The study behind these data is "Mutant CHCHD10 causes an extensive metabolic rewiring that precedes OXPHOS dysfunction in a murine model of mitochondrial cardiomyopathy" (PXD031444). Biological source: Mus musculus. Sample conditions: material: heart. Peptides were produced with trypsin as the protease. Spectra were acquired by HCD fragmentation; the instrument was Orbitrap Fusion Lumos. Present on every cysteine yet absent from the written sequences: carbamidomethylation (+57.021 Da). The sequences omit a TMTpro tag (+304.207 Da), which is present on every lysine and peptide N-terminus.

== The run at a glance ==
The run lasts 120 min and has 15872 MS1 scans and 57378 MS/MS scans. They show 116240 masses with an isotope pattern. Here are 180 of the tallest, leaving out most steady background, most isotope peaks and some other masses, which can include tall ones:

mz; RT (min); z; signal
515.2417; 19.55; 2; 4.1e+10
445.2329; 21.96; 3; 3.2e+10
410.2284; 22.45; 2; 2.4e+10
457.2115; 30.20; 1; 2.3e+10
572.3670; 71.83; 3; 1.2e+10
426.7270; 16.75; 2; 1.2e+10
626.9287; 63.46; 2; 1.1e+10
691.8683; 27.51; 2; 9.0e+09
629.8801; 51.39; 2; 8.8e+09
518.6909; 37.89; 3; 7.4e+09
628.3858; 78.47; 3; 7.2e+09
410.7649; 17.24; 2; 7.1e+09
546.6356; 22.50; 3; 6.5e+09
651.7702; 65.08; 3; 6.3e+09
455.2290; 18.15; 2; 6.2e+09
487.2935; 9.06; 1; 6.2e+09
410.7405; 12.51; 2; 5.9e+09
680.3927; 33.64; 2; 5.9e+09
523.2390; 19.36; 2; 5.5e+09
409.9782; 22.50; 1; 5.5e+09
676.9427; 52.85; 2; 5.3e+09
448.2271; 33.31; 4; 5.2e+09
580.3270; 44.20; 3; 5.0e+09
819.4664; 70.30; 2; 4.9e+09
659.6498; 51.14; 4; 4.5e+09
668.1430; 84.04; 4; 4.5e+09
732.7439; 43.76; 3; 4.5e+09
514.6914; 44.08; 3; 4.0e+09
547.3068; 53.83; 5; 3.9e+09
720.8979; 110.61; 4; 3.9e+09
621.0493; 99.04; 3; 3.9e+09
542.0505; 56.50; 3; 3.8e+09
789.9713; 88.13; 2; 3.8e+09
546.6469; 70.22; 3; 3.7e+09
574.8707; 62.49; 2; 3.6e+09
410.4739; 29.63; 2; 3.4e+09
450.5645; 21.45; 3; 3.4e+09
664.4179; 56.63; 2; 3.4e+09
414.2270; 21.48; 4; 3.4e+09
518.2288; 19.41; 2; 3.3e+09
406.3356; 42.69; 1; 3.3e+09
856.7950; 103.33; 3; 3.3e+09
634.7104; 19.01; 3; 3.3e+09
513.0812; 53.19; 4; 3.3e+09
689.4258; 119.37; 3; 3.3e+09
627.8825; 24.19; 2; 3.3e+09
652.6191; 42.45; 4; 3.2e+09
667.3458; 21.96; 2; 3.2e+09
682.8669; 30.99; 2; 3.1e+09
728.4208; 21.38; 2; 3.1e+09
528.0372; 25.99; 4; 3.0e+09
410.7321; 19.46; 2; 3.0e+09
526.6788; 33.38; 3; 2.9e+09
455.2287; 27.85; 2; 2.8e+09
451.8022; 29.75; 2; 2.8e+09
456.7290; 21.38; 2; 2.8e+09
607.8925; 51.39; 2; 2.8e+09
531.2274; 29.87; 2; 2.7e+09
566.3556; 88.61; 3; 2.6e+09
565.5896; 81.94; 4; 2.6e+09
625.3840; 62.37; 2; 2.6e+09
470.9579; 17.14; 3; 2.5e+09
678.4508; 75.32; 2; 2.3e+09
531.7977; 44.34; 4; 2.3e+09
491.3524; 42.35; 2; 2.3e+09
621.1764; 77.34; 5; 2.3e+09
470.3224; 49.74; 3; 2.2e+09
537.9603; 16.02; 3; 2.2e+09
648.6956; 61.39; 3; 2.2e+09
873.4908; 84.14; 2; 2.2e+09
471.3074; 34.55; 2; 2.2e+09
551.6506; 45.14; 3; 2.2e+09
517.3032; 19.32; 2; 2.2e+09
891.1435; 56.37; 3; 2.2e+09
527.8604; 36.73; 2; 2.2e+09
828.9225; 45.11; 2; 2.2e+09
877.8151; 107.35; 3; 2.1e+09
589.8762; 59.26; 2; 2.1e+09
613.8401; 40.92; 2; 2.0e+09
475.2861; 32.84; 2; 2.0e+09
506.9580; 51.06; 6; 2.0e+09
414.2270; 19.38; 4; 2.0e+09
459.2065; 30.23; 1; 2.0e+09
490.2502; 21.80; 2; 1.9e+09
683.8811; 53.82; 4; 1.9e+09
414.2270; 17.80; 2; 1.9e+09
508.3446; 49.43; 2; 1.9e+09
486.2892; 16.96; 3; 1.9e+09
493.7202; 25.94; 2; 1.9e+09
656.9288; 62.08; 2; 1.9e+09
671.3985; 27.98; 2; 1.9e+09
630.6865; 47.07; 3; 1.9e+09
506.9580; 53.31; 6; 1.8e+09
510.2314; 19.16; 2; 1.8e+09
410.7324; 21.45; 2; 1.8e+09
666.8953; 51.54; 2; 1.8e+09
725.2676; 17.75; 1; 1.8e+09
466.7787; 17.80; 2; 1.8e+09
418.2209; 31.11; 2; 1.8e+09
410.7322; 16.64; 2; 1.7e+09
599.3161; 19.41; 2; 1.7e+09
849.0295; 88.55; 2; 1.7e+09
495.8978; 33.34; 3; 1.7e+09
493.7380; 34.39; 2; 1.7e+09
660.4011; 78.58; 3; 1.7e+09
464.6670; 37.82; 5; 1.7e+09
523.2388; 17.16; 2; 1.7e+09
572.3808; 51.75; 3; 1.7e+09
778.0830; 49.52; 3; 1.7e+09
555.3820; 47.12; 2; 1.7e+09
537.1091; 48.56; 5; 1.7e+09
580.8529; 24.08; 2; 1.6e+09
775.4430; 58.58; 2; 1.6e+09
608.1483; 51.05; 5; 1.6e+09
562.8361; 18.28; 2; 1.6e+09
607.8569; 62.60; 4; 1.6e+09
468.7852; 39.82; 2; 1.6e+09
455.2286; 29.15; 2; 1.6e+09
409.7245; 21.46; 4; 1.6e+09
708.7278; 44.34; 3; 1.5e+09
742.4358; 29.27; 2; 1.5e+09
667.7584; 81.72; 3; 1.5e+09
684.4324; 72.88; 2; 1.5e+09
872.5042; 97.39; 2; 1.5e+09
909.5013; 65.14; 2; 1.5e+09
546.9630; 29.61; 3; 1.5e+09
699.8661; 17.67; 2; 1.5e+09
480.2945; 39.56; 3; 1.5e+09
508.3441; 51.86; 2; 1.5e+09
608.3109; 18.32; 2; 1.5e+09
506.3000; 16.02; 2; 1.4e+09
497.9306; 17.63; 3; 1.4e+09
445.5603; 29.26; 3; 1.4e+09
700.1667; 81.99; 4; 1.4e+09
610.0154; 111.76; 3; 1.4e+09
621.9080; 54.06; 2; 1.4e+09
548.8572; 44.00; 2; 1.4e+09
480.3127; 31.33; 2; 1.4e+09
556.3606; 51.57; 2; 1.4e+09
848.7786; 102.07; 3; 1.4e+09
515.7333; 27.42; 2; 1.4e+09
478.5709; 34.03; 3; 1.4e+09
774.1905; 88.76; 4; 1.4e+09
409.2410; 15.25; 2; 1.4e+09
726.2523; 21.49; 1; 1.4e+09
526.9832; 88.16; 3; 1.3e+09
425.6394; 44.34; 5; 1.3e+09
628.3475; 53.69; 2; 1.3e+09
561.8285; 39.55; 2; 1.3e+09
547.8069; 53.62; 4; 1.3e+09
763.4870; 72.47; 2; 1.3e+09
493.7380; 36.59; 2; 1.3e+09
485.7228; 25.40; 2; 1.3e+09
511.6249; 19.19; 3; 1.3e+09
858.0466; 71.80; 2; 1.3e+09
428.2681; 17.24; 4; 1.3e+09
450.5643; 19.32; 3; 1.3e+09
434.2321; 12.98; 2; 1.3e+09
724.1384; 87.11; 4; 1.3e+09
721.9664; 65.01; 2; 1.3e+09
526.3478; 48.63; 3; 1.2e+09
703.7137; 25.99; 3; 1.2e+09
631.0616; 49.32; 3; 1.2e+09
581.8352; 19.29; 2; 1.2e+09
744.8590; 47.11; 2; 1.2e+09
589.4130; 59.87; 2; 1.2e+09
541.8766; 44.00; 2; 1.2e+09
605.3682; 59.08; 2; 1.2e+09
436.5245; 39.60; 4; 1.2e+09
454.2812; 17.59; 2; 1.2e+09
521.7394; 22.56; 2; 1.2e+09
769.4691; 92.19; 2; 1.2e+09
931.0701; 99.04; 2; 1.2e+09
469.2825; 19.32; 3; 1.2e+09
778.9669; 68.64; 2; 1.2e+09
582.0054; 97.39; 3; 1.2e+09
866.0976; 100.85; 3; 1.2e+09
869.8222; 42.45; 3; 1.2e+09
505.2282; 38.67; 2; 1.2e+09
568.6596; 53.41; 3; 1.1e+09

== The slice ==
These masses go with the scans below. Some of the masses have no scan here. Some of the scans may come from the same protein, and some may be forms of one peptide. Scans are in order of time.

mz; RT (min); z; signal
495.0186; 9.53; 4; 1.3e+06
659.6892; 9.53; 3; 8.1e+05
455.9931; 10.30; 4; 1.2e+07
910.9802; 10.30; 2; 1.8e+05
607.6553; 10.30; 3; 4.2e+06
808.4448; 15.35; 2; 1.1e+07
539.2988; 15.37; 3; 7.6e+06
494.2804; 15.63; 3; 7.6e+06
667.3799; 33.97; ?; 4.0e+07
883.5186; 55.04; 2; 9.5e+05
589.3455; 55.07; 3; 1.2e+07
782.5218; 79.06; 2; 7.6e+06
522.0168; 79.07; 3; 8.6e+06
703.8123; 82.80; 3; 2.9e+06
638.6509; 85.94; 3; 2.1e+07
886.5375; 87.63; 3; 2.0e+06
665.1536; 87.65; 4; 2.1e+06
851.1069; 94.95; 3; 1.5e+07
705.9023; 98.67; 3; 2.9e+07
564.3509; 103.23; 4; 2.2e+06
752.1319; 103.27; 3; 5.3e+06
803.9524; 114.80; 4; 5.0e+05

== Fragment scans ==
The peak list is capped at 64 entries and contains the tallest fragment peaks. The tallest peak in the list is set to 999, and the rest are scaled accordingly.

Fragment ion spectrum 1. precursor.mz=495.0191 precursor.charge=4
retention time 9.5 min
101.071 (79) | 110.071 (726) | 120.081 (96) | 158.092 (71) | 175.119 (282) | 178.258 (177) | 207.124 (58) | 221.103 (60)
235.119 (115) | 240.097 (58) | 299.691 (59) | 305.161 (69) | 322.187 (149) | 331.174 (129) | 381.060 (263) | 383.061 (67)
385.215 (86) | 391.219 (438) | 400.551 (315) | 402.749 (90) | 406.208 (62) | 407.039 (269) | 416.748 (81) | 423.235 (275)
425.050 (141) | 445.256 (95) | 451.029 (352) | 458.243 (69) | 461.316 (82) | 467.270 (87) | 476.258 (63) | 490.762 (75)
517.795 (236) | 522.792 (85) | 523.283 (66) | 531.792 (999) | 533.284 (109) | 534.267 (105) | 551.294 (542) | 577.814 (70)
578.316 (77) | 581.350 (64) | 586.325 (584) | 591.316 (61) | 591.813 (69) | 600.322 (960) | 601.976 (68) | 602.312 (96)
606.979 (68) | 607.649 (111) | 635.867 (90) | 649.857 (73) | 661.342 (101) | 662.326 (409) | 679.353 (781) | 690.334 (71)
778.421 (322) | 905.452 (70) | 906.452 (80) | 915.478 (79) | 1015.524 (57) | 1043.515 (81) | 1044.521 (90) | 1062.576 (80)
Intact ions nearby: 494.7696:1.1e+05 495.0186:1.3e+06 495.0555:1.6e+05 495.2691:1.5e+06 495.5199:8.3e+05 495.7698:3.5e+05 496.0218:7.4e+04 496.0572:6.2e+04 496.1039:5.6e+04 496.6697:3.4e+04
Peak annotations: 101.071 (immonium Q), 110.071 (immonium H), 120.081 (immonium F), 158.092 (y1-NH3), 175.119 (y1), 207.124 (internal HP-CO), 235.119 (internal HP), 299.691 (b2^2), 305.161 (y2-NH3), 322.187 (y2), 331.174 (y5-H2O^2), 400.551 (b7^3), 406.208 (y3-NH3), 416.748 (b4^2), 423.235 (y3), 458.243 (y7^2), 461.316 (b1), 467.270 (b5^2), 476.258 (b9^3), 490.762 (prec-NH3^4), 522.792 (b6-H2O^2), 523.283 (b6-NH3^2), 531.792 (b6^2), 533.284 (y4-H2O), 534.267 (y4-NH3), 551.294 (y4), 581.350 (b2-NH3), 591.316 (b7-H2O^2), 591.813 (b7-NH3^2), 600.322 (b7^2), 649.857 (b8^2), 661.342 (y5-H2O), 662.326 (y5-NH3), 679.353 (y5), 778.421 (y6), 915.478 (y7), 1044.521 (y8), 1062.576 (b6)
Leading candidate: RHPHTEHVQQTFR
Chance of being right: 99%
Source protein: Heat shock protein beta-7 (Hspb7, P35385)

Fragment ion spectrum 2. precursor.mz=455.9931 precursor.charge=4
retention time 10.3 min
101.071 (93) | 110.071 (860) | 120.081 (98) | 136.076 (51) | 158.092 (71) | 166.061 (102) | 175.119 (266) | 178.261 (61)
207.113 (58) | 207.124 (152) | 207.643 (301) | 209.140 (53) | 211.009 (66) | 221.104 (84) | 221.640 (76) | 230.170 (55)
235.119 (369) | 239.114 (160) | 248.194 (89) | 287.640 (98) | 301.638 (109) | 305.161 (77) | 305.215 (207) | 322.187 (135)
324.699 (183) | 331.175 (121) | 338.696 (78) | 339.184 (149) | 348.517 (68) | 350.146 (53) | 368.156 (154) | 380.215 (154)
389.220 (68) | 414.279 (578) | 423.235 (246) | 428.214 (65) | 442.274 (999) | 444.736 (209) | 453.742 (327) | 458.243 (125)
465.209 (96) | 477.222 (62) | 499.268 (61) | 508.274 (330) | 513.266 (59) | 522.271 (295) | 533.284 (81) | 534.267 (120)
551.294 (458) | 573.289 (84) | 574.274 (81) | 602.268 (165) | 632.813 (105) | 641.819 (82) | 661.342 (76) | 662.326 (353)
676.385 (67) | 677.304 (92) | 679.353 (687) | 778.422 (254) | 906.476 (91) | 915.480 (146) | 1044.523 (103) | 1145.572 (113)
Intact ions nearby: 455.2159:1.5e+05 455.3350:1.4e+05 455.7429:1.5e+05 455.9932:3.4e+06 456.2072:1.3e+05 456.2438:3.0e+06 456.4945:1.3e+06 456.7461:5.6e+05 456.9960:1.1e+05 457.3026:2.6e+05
Compared with scan 1, the neutral mass is about 156.10 Da lighter. The peaks in common include that scan's y2, y3, y4, y5, y6, y7, y7^2 and y8. Shifted by that mass, divided by the ion's charge: that scan's b2^2 to 221.640 (b1^2 here), b4^2 to 338.696 (b3^2 here), b5^2 to 389.220 (b4^2 here), b6 to 906.476 (b5 here), b6^2 to 453.742 (b5^2 here).
Peak annotations: 101.071 (immonium Q), 110.071 (immonium H), 120.081 (immonium F), 158.092 (y1-NH3), 175.119 (y1), 207.124 (internal PH-CO), 221.104 (internal HT-H2O), 221.640 (b1^2), 235.119 (internal PH), 239.114 (internal HT), 305.161 (y2-NH3), 305.215 (whole tag), 322.187 (y2), 331.175 (y5-H2O^2), 338.696 (b3^2), 348.517 (b6^3), 350.146 (internal HTE-H2O), 368.156 (internal HTE), 380.215 (b4-H2O^2), 389.220 (b4^2), 414.279 (a1), 423.235 (y3), 428.214 (y10^3), 442.274 (b1), 444.736 (b5-H2O^2), 453.742 (b5^2), 458.243 (y7^2), 465.209 (internal PHTE), 513.266 (b6-H2O^2), 522.271 (b6^2), 533.284 (y4-H2O), 534.267 (y4-NH3), 551.294 (y4), 573.289 (y9^2), 602.268 (internal PHTEH), 632.813 (y10-H2O^2), 641.819 (y10^2), 661.342 (y5-H2O), 662.326 (y5-NH3), 676.385 (b3), 679.353 (y5), 778.422 (y6), 906.476 (b5), 915.480 (y7), 1044.523 (y8), 1145.572 (y9)
Leading candidate: HPHTEHVQQTFR
Chance of being right: 99%
Source protein: Heat shock protein beta-7 (Hspb7, P35385)

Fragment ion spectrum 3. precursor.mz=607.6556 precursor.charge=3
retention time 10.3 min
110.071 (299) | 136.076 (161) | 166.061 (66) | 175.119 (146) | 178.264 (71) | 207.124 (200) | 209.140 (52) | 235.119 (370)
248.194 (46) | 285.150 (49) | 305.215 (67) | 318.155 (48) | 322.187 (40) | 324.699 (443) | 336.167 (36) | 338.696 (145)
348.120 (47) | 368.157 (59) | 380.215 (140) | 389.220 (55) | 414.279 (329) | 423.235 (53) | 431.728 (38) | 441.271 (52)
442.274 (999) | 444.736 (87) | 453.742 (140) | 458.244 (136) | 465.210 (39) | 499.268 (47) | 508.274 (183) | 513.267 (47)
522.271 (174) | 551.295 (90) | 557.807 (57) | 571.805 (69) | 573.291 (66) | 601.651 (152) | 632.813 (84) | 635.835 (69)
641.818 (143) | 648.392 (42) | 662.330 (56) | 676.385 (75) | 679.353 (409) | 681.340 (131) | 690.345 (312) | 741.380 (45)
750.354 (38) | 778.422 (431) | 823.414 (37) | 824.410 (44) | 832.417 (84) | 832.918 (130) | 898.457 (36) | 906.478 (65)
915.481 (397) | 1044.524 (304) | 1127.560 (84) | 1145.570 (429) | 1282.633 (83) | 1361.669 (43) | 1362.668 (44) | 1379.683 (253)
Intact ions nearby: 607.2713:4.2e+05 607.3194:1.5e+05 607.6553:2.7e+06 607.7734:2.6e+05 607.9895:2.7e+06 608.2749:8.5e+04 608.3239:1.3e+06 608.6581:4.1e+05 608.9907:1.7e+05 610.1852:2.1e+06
Same neutral mass as scan 2, at another charge and at about the same time. The peaks in common include scan 2's y5, y6, y7, y7^2, y8, y9, y9^2 and y10^2.
Peak annotations: 110.071 (immonium H), 175.119 (y1), 207.124 (internal PH-CO), 235.119 (internal PH), 305.215 (whole tag), 318.155 (internal PHT-H2O), 322.187 (y2), 336.167 (internal PHT), 338.696 (b3^2), 368.157 (internal HTE), 380.215 (b4-H2O^2), 389.220 (b4^2), 414.279 (a1), 423.235 (y3), 442.274 (b1), 444.736 (b5-H2O^2), 453.742 (b5^2), 458.244 (y7^2), 465.210 (internal PHTE), 513.267 (b6-H2O^2), 522.271 (b6^2), 551.295 (y4), 571.805 (b7^2), 573.291 (y9^2), 601.651 (prec-H2O^3), 632.813 (y10-H2O^2), 635.835 (b8^2), 641.818 (y10^2), 648.392 (a3), 662.330 (y5-NH3), 676.385 (b3), 679.353 (y5), 681.340 (y11-H2O^2), 690.345 (y11^2), 741.380 (b10-H2O^2), 778.422 (y6), 898.457 (y7-NH3), 906.478 (b5), 915.481 (y7), 1044.524 (y8), 1127.560 (y9-H2O), 1145.570 (y9), 1282.633 (y10), 1361.669 (y11-H2O), 1362.668 (y11-NH3), 1379.683 (y11)
Leading candidate: HPHTEHVQQTFR
Chance of being right: 99%
Source protein: Heat shock protein beta-7 (Hspb7, P35385)

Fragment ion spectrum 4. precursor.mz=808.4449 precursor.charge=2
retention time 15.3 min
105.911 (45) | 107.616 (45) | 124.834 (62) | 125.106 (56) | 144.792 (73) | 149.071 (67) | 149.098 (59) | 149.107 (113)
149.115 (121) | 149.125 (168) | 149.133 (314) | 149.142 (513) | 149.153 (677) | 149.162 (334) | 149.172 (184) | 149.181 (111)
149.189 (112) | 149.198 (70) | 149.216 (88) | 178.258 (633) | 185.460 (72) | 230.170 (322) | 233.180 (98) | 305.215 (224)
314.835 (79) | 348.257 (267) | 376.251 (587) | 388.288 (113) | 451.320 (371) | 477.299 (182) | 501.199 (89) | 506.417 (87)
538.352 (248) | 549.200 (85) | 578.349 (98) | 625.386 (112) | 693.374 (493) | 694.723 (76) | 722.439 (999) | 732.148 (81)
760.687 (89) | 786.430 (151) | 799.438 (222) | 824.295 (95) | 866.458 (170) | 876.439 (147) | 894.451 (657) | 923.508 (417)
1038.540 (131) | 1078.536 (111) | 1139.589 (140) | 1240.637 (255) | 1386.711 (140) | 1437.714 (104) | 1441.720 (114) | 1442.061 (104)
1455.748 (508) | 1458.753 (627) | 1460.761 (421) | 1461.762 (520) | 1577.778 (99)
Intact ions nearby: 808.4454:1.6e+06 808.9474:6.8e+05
Peak annotations: 305.215 (whole tag), 348.257 (a1), 376.251 (b1), 451.320 (y1), 477.299 (b2), 538.352 (y2), 578.349 (b3), 625.386 (y3), 693.374 (b4), 722.439 (y4), 799.438 (prec-H2O^2), 866.458 (a6), 876.439 (b6-H2O), 894.451 (b6), 923.508 (y6), 1038.540 (y7), 1078.536 (b8), 1139.589 (y8), 1240.637 (y9)
Leading candidate: ATTDNSPSSK
Chance of being right: 99%
Source protein: Neuromodulin (Gap43, P06837)

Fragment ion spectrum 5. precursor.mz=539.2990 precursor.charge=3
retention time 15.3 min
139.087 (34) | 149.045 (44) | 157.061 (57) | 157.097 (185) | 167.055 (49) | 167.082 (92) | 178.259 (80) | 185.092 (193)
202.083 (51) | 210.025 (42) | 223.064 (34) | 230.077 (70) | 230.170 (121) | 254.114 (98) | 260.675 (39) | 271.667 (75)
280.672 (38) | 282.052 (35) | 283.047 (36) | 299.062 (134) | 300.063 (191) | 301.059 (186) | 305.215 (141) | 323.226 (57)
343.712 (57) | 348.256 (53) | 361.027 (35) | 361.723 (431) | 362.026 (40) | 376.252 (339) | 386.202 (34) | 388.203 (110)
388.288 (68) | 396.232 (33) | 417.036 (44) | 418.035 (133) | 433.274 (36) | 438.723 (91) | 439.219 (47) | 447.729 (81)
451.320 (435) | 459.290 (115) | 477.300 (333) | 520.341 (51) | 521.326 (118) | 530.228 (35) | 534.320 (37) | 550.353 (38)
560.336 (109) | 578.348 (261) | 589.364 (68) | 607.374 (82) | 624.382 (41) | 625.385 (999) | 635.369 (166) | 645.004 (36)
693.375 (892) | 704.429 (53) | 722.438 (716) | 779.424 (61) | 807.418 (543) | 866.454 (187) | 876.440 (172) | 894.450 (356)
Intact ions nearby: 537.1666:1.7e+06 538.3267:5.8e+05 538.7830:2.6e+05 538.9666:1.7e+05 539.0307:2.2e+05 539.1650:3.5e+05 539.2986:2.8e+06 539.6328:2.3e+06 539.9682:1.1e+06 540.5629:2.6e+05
The same neutral mass as scan 4, in a different charge state and at about the same time. Shared peaks include scan 4's b1, b2, b3, b4, b6, y1, y3 and y4.
Peak annotations: 157.097 (internal SP-CO), 167.082 (internal SP-H2O), 185.092 (internal SP), 202.083 (internal NS), 230.077 (internal DN), 260.675 (y2-H2O^2), 305.215 (whole tag), 348.256 (a1), 361.723 (y4^2), 376.252 (b1), 396.232 (y5-H2O^2), 451.320 (y1), 459.290 (b2-H2O), 477.300 (b2), 520.341 (y2-H2O), 521.326 (y2-NH3), 550.353 (a3), 560.336 (b3-H2O), 578.348 (b3), 607.374 (y3-H2O), 625.385 (y3), 693.375 (b4), 704.429 (y4-H2O), 722.438 (y4), 779.424 (a5), 807.418 (b5), 866.454 (a6), 876.440 (b6-H2O), 894.450 (b6)
Leading candidate: ATTDNSPSSK
Chance of being right: 99%
Source protein: Neuromodulin (Gap43, P06837)

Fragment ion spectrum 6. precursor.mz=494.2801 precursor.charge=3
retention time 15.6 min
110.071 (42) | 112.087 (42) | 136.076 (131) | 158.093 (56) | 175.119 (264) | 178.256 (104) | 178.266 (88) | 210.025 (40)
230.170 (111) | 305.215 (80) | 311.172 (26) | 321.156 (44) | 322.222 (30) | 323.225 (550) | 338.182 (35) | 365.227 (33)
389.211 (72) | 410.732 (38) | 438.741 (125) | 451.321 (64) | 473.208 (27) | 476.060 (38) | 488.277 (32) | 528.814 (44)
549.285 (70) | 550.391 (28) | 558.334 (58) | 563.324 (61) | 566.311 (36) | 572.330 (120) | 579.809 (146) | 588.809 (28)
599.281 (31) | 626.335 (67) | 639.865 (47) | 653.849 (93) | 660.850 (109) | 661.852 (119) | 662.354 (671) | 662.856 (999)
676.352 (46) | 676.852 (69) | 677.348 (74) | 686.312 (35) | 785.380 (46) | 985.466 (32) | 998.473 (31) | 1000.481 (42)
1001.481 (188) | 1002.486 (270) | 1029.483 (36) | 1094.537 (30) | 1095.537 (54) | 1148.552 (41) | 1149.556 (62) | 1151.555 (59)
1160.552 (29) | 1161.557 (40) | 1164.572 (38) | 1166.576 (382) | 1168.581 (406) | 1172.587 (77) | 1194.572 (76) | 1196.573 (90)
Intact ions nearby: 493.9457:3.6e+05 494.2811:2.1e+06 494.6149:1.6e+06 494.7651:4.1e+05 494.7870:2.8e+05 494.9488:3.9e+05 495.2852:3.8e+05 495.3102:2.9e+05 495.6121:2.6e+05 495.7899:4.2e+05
Peak annotations: none
Leading candidate: not identified

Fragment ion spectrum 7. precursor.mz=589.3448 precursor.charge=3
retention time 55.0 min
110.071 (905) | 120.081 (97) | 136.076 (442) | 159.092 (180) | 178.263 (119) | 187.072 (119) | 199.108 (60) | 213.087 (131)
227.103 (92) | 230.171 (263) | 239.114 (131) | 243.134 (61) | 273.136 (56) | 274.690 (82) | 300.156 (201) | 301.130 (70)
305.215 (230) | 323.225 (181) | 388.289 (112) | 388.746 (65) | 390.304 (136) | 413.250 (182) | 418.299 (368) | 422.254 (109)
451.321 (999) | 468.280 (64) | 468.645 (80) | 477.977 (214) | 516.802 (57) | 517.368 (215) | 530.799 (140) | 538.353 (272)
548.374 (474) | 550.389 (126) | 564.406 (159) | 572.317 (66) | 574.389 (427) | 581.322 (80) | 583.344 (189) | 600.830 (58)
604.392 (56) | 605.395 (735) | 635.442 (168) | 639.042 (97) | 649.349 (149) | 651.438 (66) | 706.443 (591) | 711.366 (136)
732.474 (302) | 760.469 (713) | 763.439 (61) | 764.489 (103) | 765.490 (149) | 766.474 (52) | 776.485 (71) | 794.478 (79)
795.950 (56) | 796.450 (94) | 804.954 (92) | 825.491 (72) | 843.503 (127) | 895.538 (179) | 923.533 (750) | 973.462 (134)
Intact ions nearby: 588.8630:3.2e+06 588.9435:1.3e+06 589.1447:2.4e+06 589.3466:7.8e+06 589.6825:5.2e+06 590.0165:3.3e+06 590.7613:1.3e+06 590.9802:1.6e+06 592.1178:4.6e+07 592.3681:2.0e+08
Peak annotations: 110.071 (immonium H), 136.076 (immonium Y), 159.092 (immonium W), 239.114 (internal HT), 273.136 (internal YH-CO), 274.690 (y2^2), 301.130 (internal YH), 305.215 (whole tag), 390.304 (a1), 413.250 (y5-H2O^2), 418.299 (b1), 422.254 (y5^2), 451.321 (y1), 517.368 (b2), 530.799 (b6^2), 548.374 (y2), 572.317 (b7-H2O^2), 574.389 (b3), 581.322 (b7^2), 583.344 (prec-H2O^3), 600.830 (b8-H2O^2), 605.395 (y3), 706.443 (y4), 732.474 (a4), 760.469 (b4), 825.491 (y5-H2O), 843.503 (y5), 895.538 (a5), 923.533 (b5)
Leading candidate: IVGWYHTGPK
Chance of being right: 99%
Source protein: 26S proteasome non-ATPase regulatory subunit 7 (Psmd7, P26516)

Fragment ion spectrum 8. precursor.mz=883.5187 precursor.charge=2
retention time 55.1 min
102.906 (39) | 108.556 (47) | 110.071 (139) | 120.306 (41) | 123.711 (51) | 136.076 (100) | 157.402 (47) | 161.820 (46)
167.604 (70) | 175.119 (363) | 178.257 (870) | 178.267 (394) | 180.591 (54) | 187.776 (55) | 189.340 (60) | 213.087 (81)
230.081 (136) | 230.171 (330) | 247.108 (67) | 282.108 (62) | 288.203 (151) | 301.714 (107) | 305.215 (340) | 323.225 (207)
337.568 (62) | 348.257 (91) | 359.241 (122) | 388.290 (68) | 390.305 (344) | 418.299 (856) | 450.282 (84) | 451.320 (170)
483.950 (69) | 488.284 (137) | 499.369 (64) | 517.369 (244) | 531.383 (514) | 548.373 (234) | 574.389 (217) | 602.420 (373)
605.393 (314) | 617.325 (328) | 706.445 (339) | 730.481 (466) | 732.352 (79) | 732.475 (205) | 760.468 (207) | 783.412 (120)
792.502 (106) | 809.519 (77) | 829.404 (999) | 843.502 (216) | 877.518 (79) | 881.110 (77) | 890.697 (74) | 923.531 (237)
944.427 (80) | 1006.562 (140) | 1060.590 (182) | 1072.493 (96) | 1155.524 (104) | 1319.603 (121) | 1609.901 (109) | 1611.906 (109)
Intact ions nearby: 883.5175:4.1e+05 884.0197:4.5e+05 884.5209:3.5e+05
The same neutral mass as scan 7, in a different charge state and at about the same time. Shared peaks include scan 7's b3, b4, b5, y1, y2, y3, y4 and y5.
Peak annotations: 110.071 (immonium H), 136.076 (immonium Y), 305.215 (whole tag), 390.305 (a1), 418.299 (b1), 451.320 (y1), 517.369 (b2), 548.373 (y2), 574.389 (b3), 605.393 (y3), 706.445 (y4), 732.475 (a4), 760.468 (b4), 843.502 (y5), 923.531 (b5), 1006.562 (y6), 1060.590 (b6)
Leading candidate: IVGWYHTGPK
Chance of being right: 99%
Source protein: 26S proteasome non-ATPase regulatory subunit 7 (Psmd7, P26516)

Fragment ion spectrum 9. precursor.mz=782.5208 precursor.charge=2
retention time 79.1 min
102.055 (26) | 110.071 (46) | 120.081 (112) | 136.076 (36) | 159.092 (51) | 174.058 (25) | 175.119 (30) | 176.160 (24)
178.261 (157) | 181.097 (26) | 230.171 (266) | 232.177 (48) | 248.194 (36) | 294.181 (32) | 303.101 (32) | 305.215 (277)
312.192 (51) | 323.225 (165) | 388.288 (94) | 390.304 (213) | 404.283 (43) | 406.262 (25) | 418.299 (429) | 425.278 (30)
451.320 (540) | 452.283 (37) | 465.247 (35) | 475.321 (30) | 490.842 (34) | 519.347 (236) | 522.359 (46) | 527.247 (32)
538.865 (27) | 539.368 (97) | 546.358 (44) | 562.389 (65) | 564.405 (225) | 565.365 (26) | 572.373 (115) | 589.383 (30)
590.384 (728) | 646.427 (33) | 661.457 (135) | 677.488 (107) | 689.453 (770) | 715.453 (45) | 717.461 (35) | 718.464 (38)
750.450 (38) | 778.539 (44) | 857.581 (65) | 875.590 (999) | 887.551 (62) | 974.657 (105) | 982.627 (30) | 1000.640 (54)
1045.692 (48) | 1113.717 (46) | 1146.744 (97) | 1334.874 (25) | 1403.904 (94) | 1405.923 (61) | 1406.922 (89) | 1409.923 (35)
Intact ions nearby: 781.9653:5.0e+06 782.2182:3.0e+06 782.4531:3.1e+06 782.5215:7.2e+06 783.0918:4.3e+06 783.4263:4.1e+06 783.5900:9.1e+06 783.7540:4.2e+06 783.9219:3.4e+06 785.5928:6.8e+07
Peak annotations: 294.181 (internal PTL-H2O), 305.215 (whole tag), 312.192 (internal PTL), 390.304 (a1), 418.299 (b1), 425.278 (internal PTLL), 451.320 (y1), 519.347 (b2), 562.389 (a3), 564.405 (y2), 565.365 (y8-NH3^2), 572.373 (b3-H2O), 590.384 (b3), 661.457 (a4), 677.488 (y3), 689.453 (b4), 778.539 (y4), 857.581 (y5-H2O), 875.590 (y5), 887.551 (b6), 974.657 (y6), 982.627 (b7-H2O), 1000.640 (b7), 1045.692 (y7), 1113.717 (b8), 1146.744 (y8)
Leading candidate: ITAVPTLLK
Chance of being right: 99%
Source protein: Thioredoxin domain-containing protein 17 (Txndc17, Q9CQM5)

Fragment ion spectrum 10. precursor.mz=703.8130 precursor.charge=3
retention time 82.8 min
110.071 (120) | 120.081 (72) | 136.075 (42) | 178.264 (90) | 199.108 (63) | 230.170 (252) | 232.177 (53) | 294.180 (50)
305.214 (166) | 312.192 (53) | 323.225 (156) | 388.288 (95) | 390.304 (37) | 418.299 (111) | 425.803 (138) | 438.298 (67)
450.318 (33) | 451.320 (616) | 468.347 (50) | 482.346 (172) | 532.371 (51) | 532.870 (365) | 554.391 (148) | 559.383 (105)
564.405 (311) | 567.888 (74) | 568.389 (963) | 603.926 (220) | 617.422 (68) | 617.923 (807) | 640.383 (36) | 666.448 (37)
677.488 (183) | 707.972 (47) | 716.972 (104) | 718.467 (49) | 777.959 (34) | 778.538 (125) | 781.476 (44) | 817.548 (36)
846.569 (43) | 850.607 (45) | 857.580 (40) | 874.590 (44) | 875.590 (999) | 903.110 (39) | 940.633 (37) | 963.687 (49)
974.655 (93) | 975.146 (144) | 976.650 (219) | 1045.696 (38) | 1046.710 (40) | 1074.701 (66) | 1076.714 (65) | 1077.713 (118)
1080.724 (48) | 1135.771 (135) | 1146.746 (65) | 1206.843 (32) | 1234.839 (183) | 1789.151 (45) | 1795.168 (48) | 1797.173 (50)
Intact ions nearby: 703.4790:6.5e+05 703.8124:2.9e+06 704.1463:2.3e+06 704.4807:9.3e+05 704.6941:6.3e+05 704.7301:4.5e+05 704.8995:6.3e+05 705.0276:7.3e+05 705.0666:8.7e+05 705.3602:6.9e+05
Relative to scan 9, this peptide measures about 545.39 Da heavier. Recurring here: scan 9's y1, y2, y3, y4, y5, y6, y7 and y8. Moved by the same mass: scan 9's b3 to 1135.771 (b5 here), b4 to 1234.839 (b6 here).
Peak annotations: 199.108 (internal PT), 294.180 (internal PTL-H2O), 305.214 (whole tag), 312.192 (internal PTL), 390.304 (a1), 418.299 (b1), 425.803 (b2^2), 438.298 (y5^2), 451.320 (y1), 482.346 (b3^2), 532.870 (b4^2), 559.383 (b5-H2O^2), 564.405 (y2), 568.389 (b5^2), 617.923 (b6^2), 666.448 (b7^2), 677.488 (y3), 707.972 (b8-H2O^2), 716.972 (b8^2), 778.538 (y4), 846.569 (y10^2), 850.607 (b2), 857.580 (y5-H2O), 875.590 (y5), 963.687 (b3), 974.655 (y6), 1045.696 (y7), 1135.771 (b5), 1146.746 (y8), 1206.843 (a6), 1234.839 (b6)
Leading candidate: LKITAVPTLLK
Chance of being right: 99%
Source protein: Thioredoxin domain-containing protein 17 (Txndc17, Q9CQM5)

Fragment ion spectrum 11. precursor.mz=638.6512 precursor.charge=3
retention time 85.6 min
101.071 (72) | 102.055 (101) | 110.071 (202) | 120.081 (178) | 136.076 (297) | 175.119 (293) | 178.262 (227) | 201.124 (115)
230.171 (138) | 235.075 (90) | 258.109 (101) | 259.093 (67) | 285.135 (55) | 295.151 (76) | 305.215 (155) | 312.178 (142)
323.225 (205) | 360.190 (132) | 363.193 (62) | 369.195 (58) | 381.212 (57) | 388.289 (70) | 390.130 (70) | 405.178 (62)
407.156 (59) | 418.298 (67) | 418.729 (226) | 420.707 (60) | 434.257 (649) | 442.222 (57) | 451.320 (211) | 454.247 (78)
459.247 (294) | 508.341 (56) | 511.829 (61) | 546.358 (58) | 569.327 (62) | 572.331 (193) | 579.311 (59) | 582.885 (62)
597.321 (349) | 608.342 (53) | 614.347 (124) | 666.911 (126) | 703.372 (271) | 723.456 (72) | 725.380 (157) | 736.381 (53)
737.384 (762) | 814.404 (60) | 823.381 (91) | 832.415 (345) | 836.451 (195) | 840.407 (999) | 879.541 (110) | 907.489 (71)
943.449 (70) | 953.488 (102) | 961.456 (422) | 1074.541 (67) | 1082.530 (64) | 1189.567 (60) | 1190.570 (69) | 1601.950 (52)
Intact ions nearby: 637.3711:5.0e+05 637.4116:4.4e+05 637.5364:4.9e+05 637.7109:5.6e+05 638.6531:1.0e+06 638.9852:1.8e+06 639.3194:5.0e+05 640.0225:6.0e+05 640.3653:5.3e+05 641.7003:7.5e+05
Peak annotations: 101.071 (immonium Q), 102.055 (immonium E), 110.071 (immonium H), 120.081 (immonium F), 136.076 (immonium Y), 175.119 (y1), 259.093 (internal EE), 285.135 (internal FH), 295.151 (y2-NH3), 305.215 (whole tag), 312.178 (y2), 390.130 (internal EEM), 407.156 (internal YQD), 434.257 (b1), 442.222 (y3-NH3), 459.247 (y3), 569.327 (a2), 572.331 (y4), 579.311 (b2-H2O), 597.321 (b2), 703.372 (y5), 725.380 (b3), 814.404 (y6-H2O), 823.381 (b4-NH3), 832.415 (y6), 840.407 (b4), 943.449 (y7-H2O), 953.488 (b5), 961.456 (y7), 1074.541 (y8), 1082.530 (b6), 1189.567 (y9), 1190.570 (y9 isotope)
Leading candidate: EYQDIEEMIFHR
Chance of being right: 99%
Source protein: Amine oxidase [copper-containing] 3 (Aoc3, O70423)

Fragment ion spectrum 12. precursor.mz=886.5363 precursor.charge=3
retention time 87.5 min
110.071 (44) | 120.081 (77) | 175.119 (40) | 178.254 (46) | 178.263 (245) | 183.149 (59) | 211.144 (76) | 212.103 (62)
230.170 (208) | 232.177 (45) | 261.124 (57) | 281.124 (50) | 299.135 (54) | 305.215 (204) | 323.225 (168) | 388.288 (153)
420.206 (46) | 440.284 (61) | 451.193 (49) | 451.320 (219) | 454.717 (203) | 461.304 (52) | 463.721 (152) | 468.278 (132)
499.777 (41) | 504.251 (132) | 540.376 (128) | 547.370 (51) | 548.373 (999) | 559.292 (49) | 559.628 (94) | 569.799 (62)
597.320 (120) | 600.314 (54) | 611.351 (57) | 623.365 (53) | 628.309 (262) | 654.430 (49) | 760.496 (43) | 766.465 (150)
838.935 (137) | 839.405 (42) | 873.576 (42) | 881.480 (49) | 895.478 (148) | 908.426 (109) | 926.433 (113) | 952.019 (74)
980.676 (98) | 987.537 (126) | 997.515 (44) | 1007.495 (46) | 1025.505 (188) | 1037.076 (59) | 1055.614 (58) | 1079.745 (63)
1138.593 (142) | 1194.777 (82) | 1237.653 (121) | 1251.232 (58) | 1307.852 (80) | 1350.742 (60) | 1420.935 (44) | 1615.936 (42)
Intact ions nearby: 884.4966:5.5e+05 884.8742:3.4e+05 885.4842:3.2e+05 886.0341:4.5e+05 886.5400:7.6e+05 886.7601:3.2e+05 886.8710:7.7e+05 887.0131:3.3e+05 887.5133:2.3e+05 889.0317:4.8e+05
Peak annotations: 212.103 (internal PN), 281.124 (internal PNS-H2O), 299.135 (internal PNS), 305.215 (whole tag), 440.284 (a1), 451.320 (y1), 468.278 (b1), 540.376 (y4^2), 548.373 (y2), 600.314 (a2), 628.309 (b2), 654.430 (y6^2), 839.405 (b4), 908.426 (b5-H2O), 926.433 (b5), 980.676 (y3), 997.515 (a6), 1007.495 (b6-H2O), 1025.505 (b6), 1055.614 (b13^2), 1079.745 (y4), 1138.593 (b7), 1194.777 (y5), 1237.653 (b8), 1307.852 (y6), 1350.742 (b9), 1420.935 (y7)
Leading candidate: YCPNSVLVIIDVKPK
Chance of being right: 99%
Source protein: 26S proteasome non-ATPase regulatory subunit 7 (Psmd7, P26516)

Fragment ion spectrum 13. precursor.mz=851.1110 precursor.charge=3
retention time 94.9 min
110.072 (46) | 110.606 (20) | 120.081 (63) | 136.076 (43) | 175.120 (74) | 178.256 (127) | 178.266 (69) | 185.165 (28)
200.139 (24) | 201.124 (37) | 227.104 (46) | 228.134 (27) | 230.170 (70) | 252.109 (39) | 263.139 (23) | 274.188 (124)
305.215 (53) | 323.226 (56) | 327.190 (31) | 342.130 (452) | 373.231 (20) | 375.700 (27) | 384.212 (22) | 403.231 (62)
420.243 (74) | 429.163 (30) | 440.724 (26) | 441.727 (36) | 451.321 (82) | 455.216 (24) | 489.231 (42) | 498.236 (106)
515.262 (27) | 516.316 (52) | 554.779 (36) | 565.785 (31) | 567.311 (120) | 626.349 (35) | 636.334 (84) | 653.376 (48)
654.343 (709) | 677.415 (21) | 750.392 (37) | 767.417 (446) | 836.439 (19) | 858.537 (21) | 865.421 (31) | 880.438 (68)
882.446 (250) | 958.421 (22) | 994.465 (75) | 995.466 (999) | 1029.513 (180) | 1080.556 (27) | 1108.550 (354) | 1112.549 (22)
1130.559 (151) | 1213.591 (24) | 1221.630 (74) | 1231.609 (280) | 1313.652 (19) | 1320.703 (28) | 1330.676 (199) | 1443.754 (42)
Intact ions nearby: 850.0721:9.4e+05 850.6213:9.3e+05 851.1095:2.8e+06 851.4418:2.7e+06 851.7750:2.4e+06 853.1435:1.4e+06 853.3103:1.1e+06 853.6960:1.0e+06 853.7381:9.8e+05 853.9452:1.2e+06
Peak annotations: 110.072 (immonium H), 120.081 (immonium F), 175.120 (y1), 201.124 (internal VT), 227.104 (internal PE), 252.109 (internal NH), 274.188 (y2), 305.215 (whole tag), 327.190 (y5^2), 342.130 (internal PED), 375.700 (y6-NH3^2), 384.212 (y6^2), 403.231 (y3), 420.243 (b1), 429.163 (internal SPED), 441.727 (y7^2), 455.216 (internal PEDI), 515.262 (y8^2), 516.316 (y4), 565.785 (y9^2), 567.311 (b2), 626.349 (a3), 636.334 (b3-H2O), 653.376 (y5), 654.343 (b3), 750.392 (y6-NH3), 767.417 (y6), 836.439 (y14^2), 865.421 (y7-NH3), 880.438 (b5), 882.446 (y7), 995.466 (b6), 1029.513 (y8), 1080.556 (a7), 1108.550 (b7), 1112.549 (y9-H2O), 1130.559 (y9), 1213.591 (y10-H2O), 1221.630 (b8), 1231.609 (y10), 1313.652 (y11-NH3), 1320.703 (b9), 1330.676 (y11), 1443.754 (y12)
Leading candidate: DFSPEDIIVTTFN(+0.98)NHIEVR
Chance of being right: 99%
Source protein: Heat shock protein beta-7 (Hspb7, P35385)

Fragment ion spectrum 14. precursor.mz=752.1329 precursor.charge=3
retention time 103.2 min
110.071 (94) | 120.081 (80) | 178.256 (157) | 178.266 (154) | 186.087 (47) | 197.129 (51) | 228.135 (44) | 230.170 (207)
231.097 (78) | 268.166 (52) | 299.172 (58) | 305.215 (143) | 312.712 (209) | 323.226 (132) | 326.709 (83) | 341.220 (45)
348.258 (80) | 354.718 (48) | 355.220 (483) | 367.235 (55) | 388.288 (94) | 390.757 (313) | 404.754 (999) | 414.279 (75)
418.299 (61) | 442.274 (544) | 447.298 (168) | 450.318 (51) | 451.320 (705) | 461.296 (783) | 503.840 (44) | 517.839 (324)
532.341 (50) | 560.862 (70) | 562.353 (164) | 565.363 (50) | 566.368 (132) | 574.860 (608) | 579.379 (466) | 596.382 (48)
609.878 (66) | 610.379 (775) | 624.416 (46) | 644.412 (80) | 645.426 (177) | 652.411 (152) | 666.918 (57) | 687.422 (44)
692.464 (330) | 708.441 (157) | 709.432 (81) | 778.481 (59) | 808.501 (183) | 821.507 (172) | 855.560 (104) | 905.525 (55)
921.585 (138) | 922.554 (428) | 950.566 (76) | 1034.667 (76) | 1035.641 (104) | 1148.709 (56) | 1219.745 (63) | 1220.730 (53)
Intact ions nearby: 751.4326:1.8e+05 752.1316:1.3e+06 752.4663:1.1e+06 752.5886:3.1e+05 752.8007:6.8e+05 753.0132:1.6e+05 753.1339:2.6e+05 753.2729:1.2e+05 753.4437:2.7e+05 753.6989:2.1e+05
Peak annotations: 110.071 (immonium H), 186.087 (internal NA), 228.135 (internal LN), 231.097 (internal TE), 268.166 (internal PIG), 299.172 (internal LNA), 305.215 (whole tag), 326.709 (b3^2), 341.220 (internal LLN), 355.220 (b4^2), 367.235 (internal PIGV), 404.754 (b5^2), 414.279 (a1), 442.274 (b1), 451.320 (y1), 461.296 (b6^2), 517.839 (b7^2), 562.353 (y2-NH3), 574.860 (b8^2), 579.379 (y2), 610.379 (b9^2), 624.416 (a3), 652.411 (b3), 666.918 (b10^2), 692.464 (y3), 708.441 (b11-H2O^2), 709.432 (b4), 808.501 (b5), 821.507 (y4), 905.525 (y5-NH3), 921.585 (b6), 922.554 (y5), 1034.667 (b7), 1035.641 (y6), 1148.709 (b8), 1219.745 (b9)
Leading candidate: HPIGVLLNAITELQK
Chance of being right: 99%
Source protein: Protein MEMO1 (Memo1, Q91VH6)

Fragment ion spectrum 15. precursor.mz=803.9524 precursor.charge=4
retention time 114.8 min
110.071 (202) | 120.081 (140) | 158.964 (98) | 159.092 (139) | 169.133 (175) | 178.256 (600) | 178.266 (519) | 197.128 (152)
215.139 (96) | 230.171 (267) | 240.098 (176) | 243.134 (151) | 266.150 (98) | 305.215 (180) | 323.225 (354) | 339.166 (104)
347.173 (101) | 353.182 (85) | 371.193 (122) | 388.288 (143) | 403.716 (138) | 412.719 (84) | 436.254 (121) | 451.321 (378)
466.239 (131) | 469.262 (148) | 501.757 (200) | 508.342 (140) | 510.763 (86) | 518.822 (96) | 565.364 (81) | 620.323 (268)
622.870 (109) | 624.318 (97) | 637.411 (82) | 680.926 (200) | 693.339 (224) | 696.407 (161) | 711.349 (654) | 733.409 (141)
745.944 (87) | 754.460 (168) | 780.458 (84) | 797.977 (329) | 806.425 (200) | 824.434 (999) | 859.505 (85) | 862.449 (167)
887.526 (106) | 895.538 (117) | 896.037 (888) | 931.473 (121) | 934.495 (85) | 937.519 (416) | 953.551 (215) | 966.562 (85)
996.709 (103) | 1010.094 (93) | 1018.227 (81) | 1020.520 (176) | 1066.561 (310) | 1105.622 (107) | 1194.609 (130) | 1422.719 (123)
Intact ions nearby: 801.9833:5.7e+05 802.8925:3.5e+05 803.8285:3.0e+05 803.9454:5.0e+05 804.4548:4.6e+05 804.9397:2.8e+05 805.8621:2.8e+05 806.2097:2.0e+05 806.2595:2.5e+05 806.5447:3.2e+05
Peak annotations: 120.081 (immonium F), 169.133 (internal PV-CO), 197.128 (internal PV), 215.139 (internal IE-CO), 243.134 (internal IE), 305.215 (whole tag), 353.182 (internal IEQ-H2O), 371.193 (internal IEQ), 436.254 (b1), 451.321 (y1), 624.318 (b3), 637.411 (y5^2), 680.926 (y6^2), 693.339 (b4-H2O), 711.349 (b4), 745.944 (y7-NH3^2), 754.460 (y7^2), 797.977 (y8^2), 806.425 (b5-H2O), 824.434 (b5), 887.526 (y10-NH3^2), 896.037 (y10^2), 937.519 (b6), 953.551 (y11^2), 996.709 (y3), 1010.094 (y12^2), 1066.561 (b7), 1194.609 (b8), 1422.719 (b10)
Leading candidate: MGMSIIEQLDPVSFSNYLKK
Chance of being right: 99%
Source protein: Protein MEMO1 (Memo1, Q91VH6)

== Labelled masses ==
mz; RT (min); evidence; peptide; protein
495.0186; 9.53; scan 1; RHPHTEHVQQTFR; Hspb7
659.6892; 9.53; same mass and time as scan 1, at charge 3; RHPHTEHVQQTFR; Hspb7
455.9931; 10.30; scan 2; HPHTEHVQQTFR; Hspb7
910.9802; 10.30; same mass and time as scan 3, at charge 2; HPHTEHVQQTFR; Hspb7
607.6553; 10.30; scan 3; HPHTEHVQQTFR; Hspb7
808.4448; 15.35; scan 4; ATTDNSPSSK; Gap43
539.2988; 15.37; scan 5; ATTDNSPSSK; Gap43
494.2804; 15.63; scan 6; no label; -
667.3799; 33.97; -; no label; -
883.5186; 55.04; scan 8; IVGWYHTGPK; Psmd7
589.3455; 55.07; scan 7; IVGWYHTGPK; Psmd7
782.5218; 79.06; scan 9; ITAVPTLLK; Txndc17
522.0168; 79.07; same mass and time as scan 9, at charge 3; ITAVPTLLK; Txndc17
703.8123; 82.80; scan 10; LKITAVPTLLK; Txndc17
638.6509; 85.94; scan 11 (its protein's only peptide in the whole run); EYQDIEEMIFHR; Aoc3 (rests on one peptide)
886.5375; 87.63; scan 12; YCPNSVLVIIDVKPK; Psmd7
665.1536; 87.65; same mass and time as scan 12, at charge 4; YCPNSVLVIIDVKPK; Psmd7
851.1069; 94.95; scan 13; DFSPEDIIVTTFN(+0.98)NHIEVR; Hspb7
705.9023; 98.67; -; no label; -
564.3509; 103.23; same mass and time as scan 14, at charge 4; HPIGVLLNAITELQK; Memo1
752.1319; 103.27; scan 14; HPIGVLLNAITELQK; Memo1
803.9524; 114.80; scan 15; MGMSIIEQLDPVSFSNYLKK; Memo1

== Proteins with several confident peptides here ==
- Scans 1, 2, 3 and 13: 3 peptides of Heat shock protein beta-7 (Hspb7, P35385). These scans cover residues 89-107 and 152-164 of its 169 residues.
- Scans 7, 8 and 12: 2 peptides of 26S proteasome non-ATPase regulatory subunit 7 (Psmd7, P26516). These scans cover residues 91-100 and 115-129 of its 321 residues.
- Scans 9 and 10: 2 peptides of Thioredoxin domain-containing protein 17 (Txndc17, Q9CQM5). These scans cover residues 88-98 of its 123 residues.
- Scans 14 and 15: 2 peptides of Protein MEMO1 (Memo1, Q91VH6). These scans cover residues 219-238 and 247-261 of its 297 residues.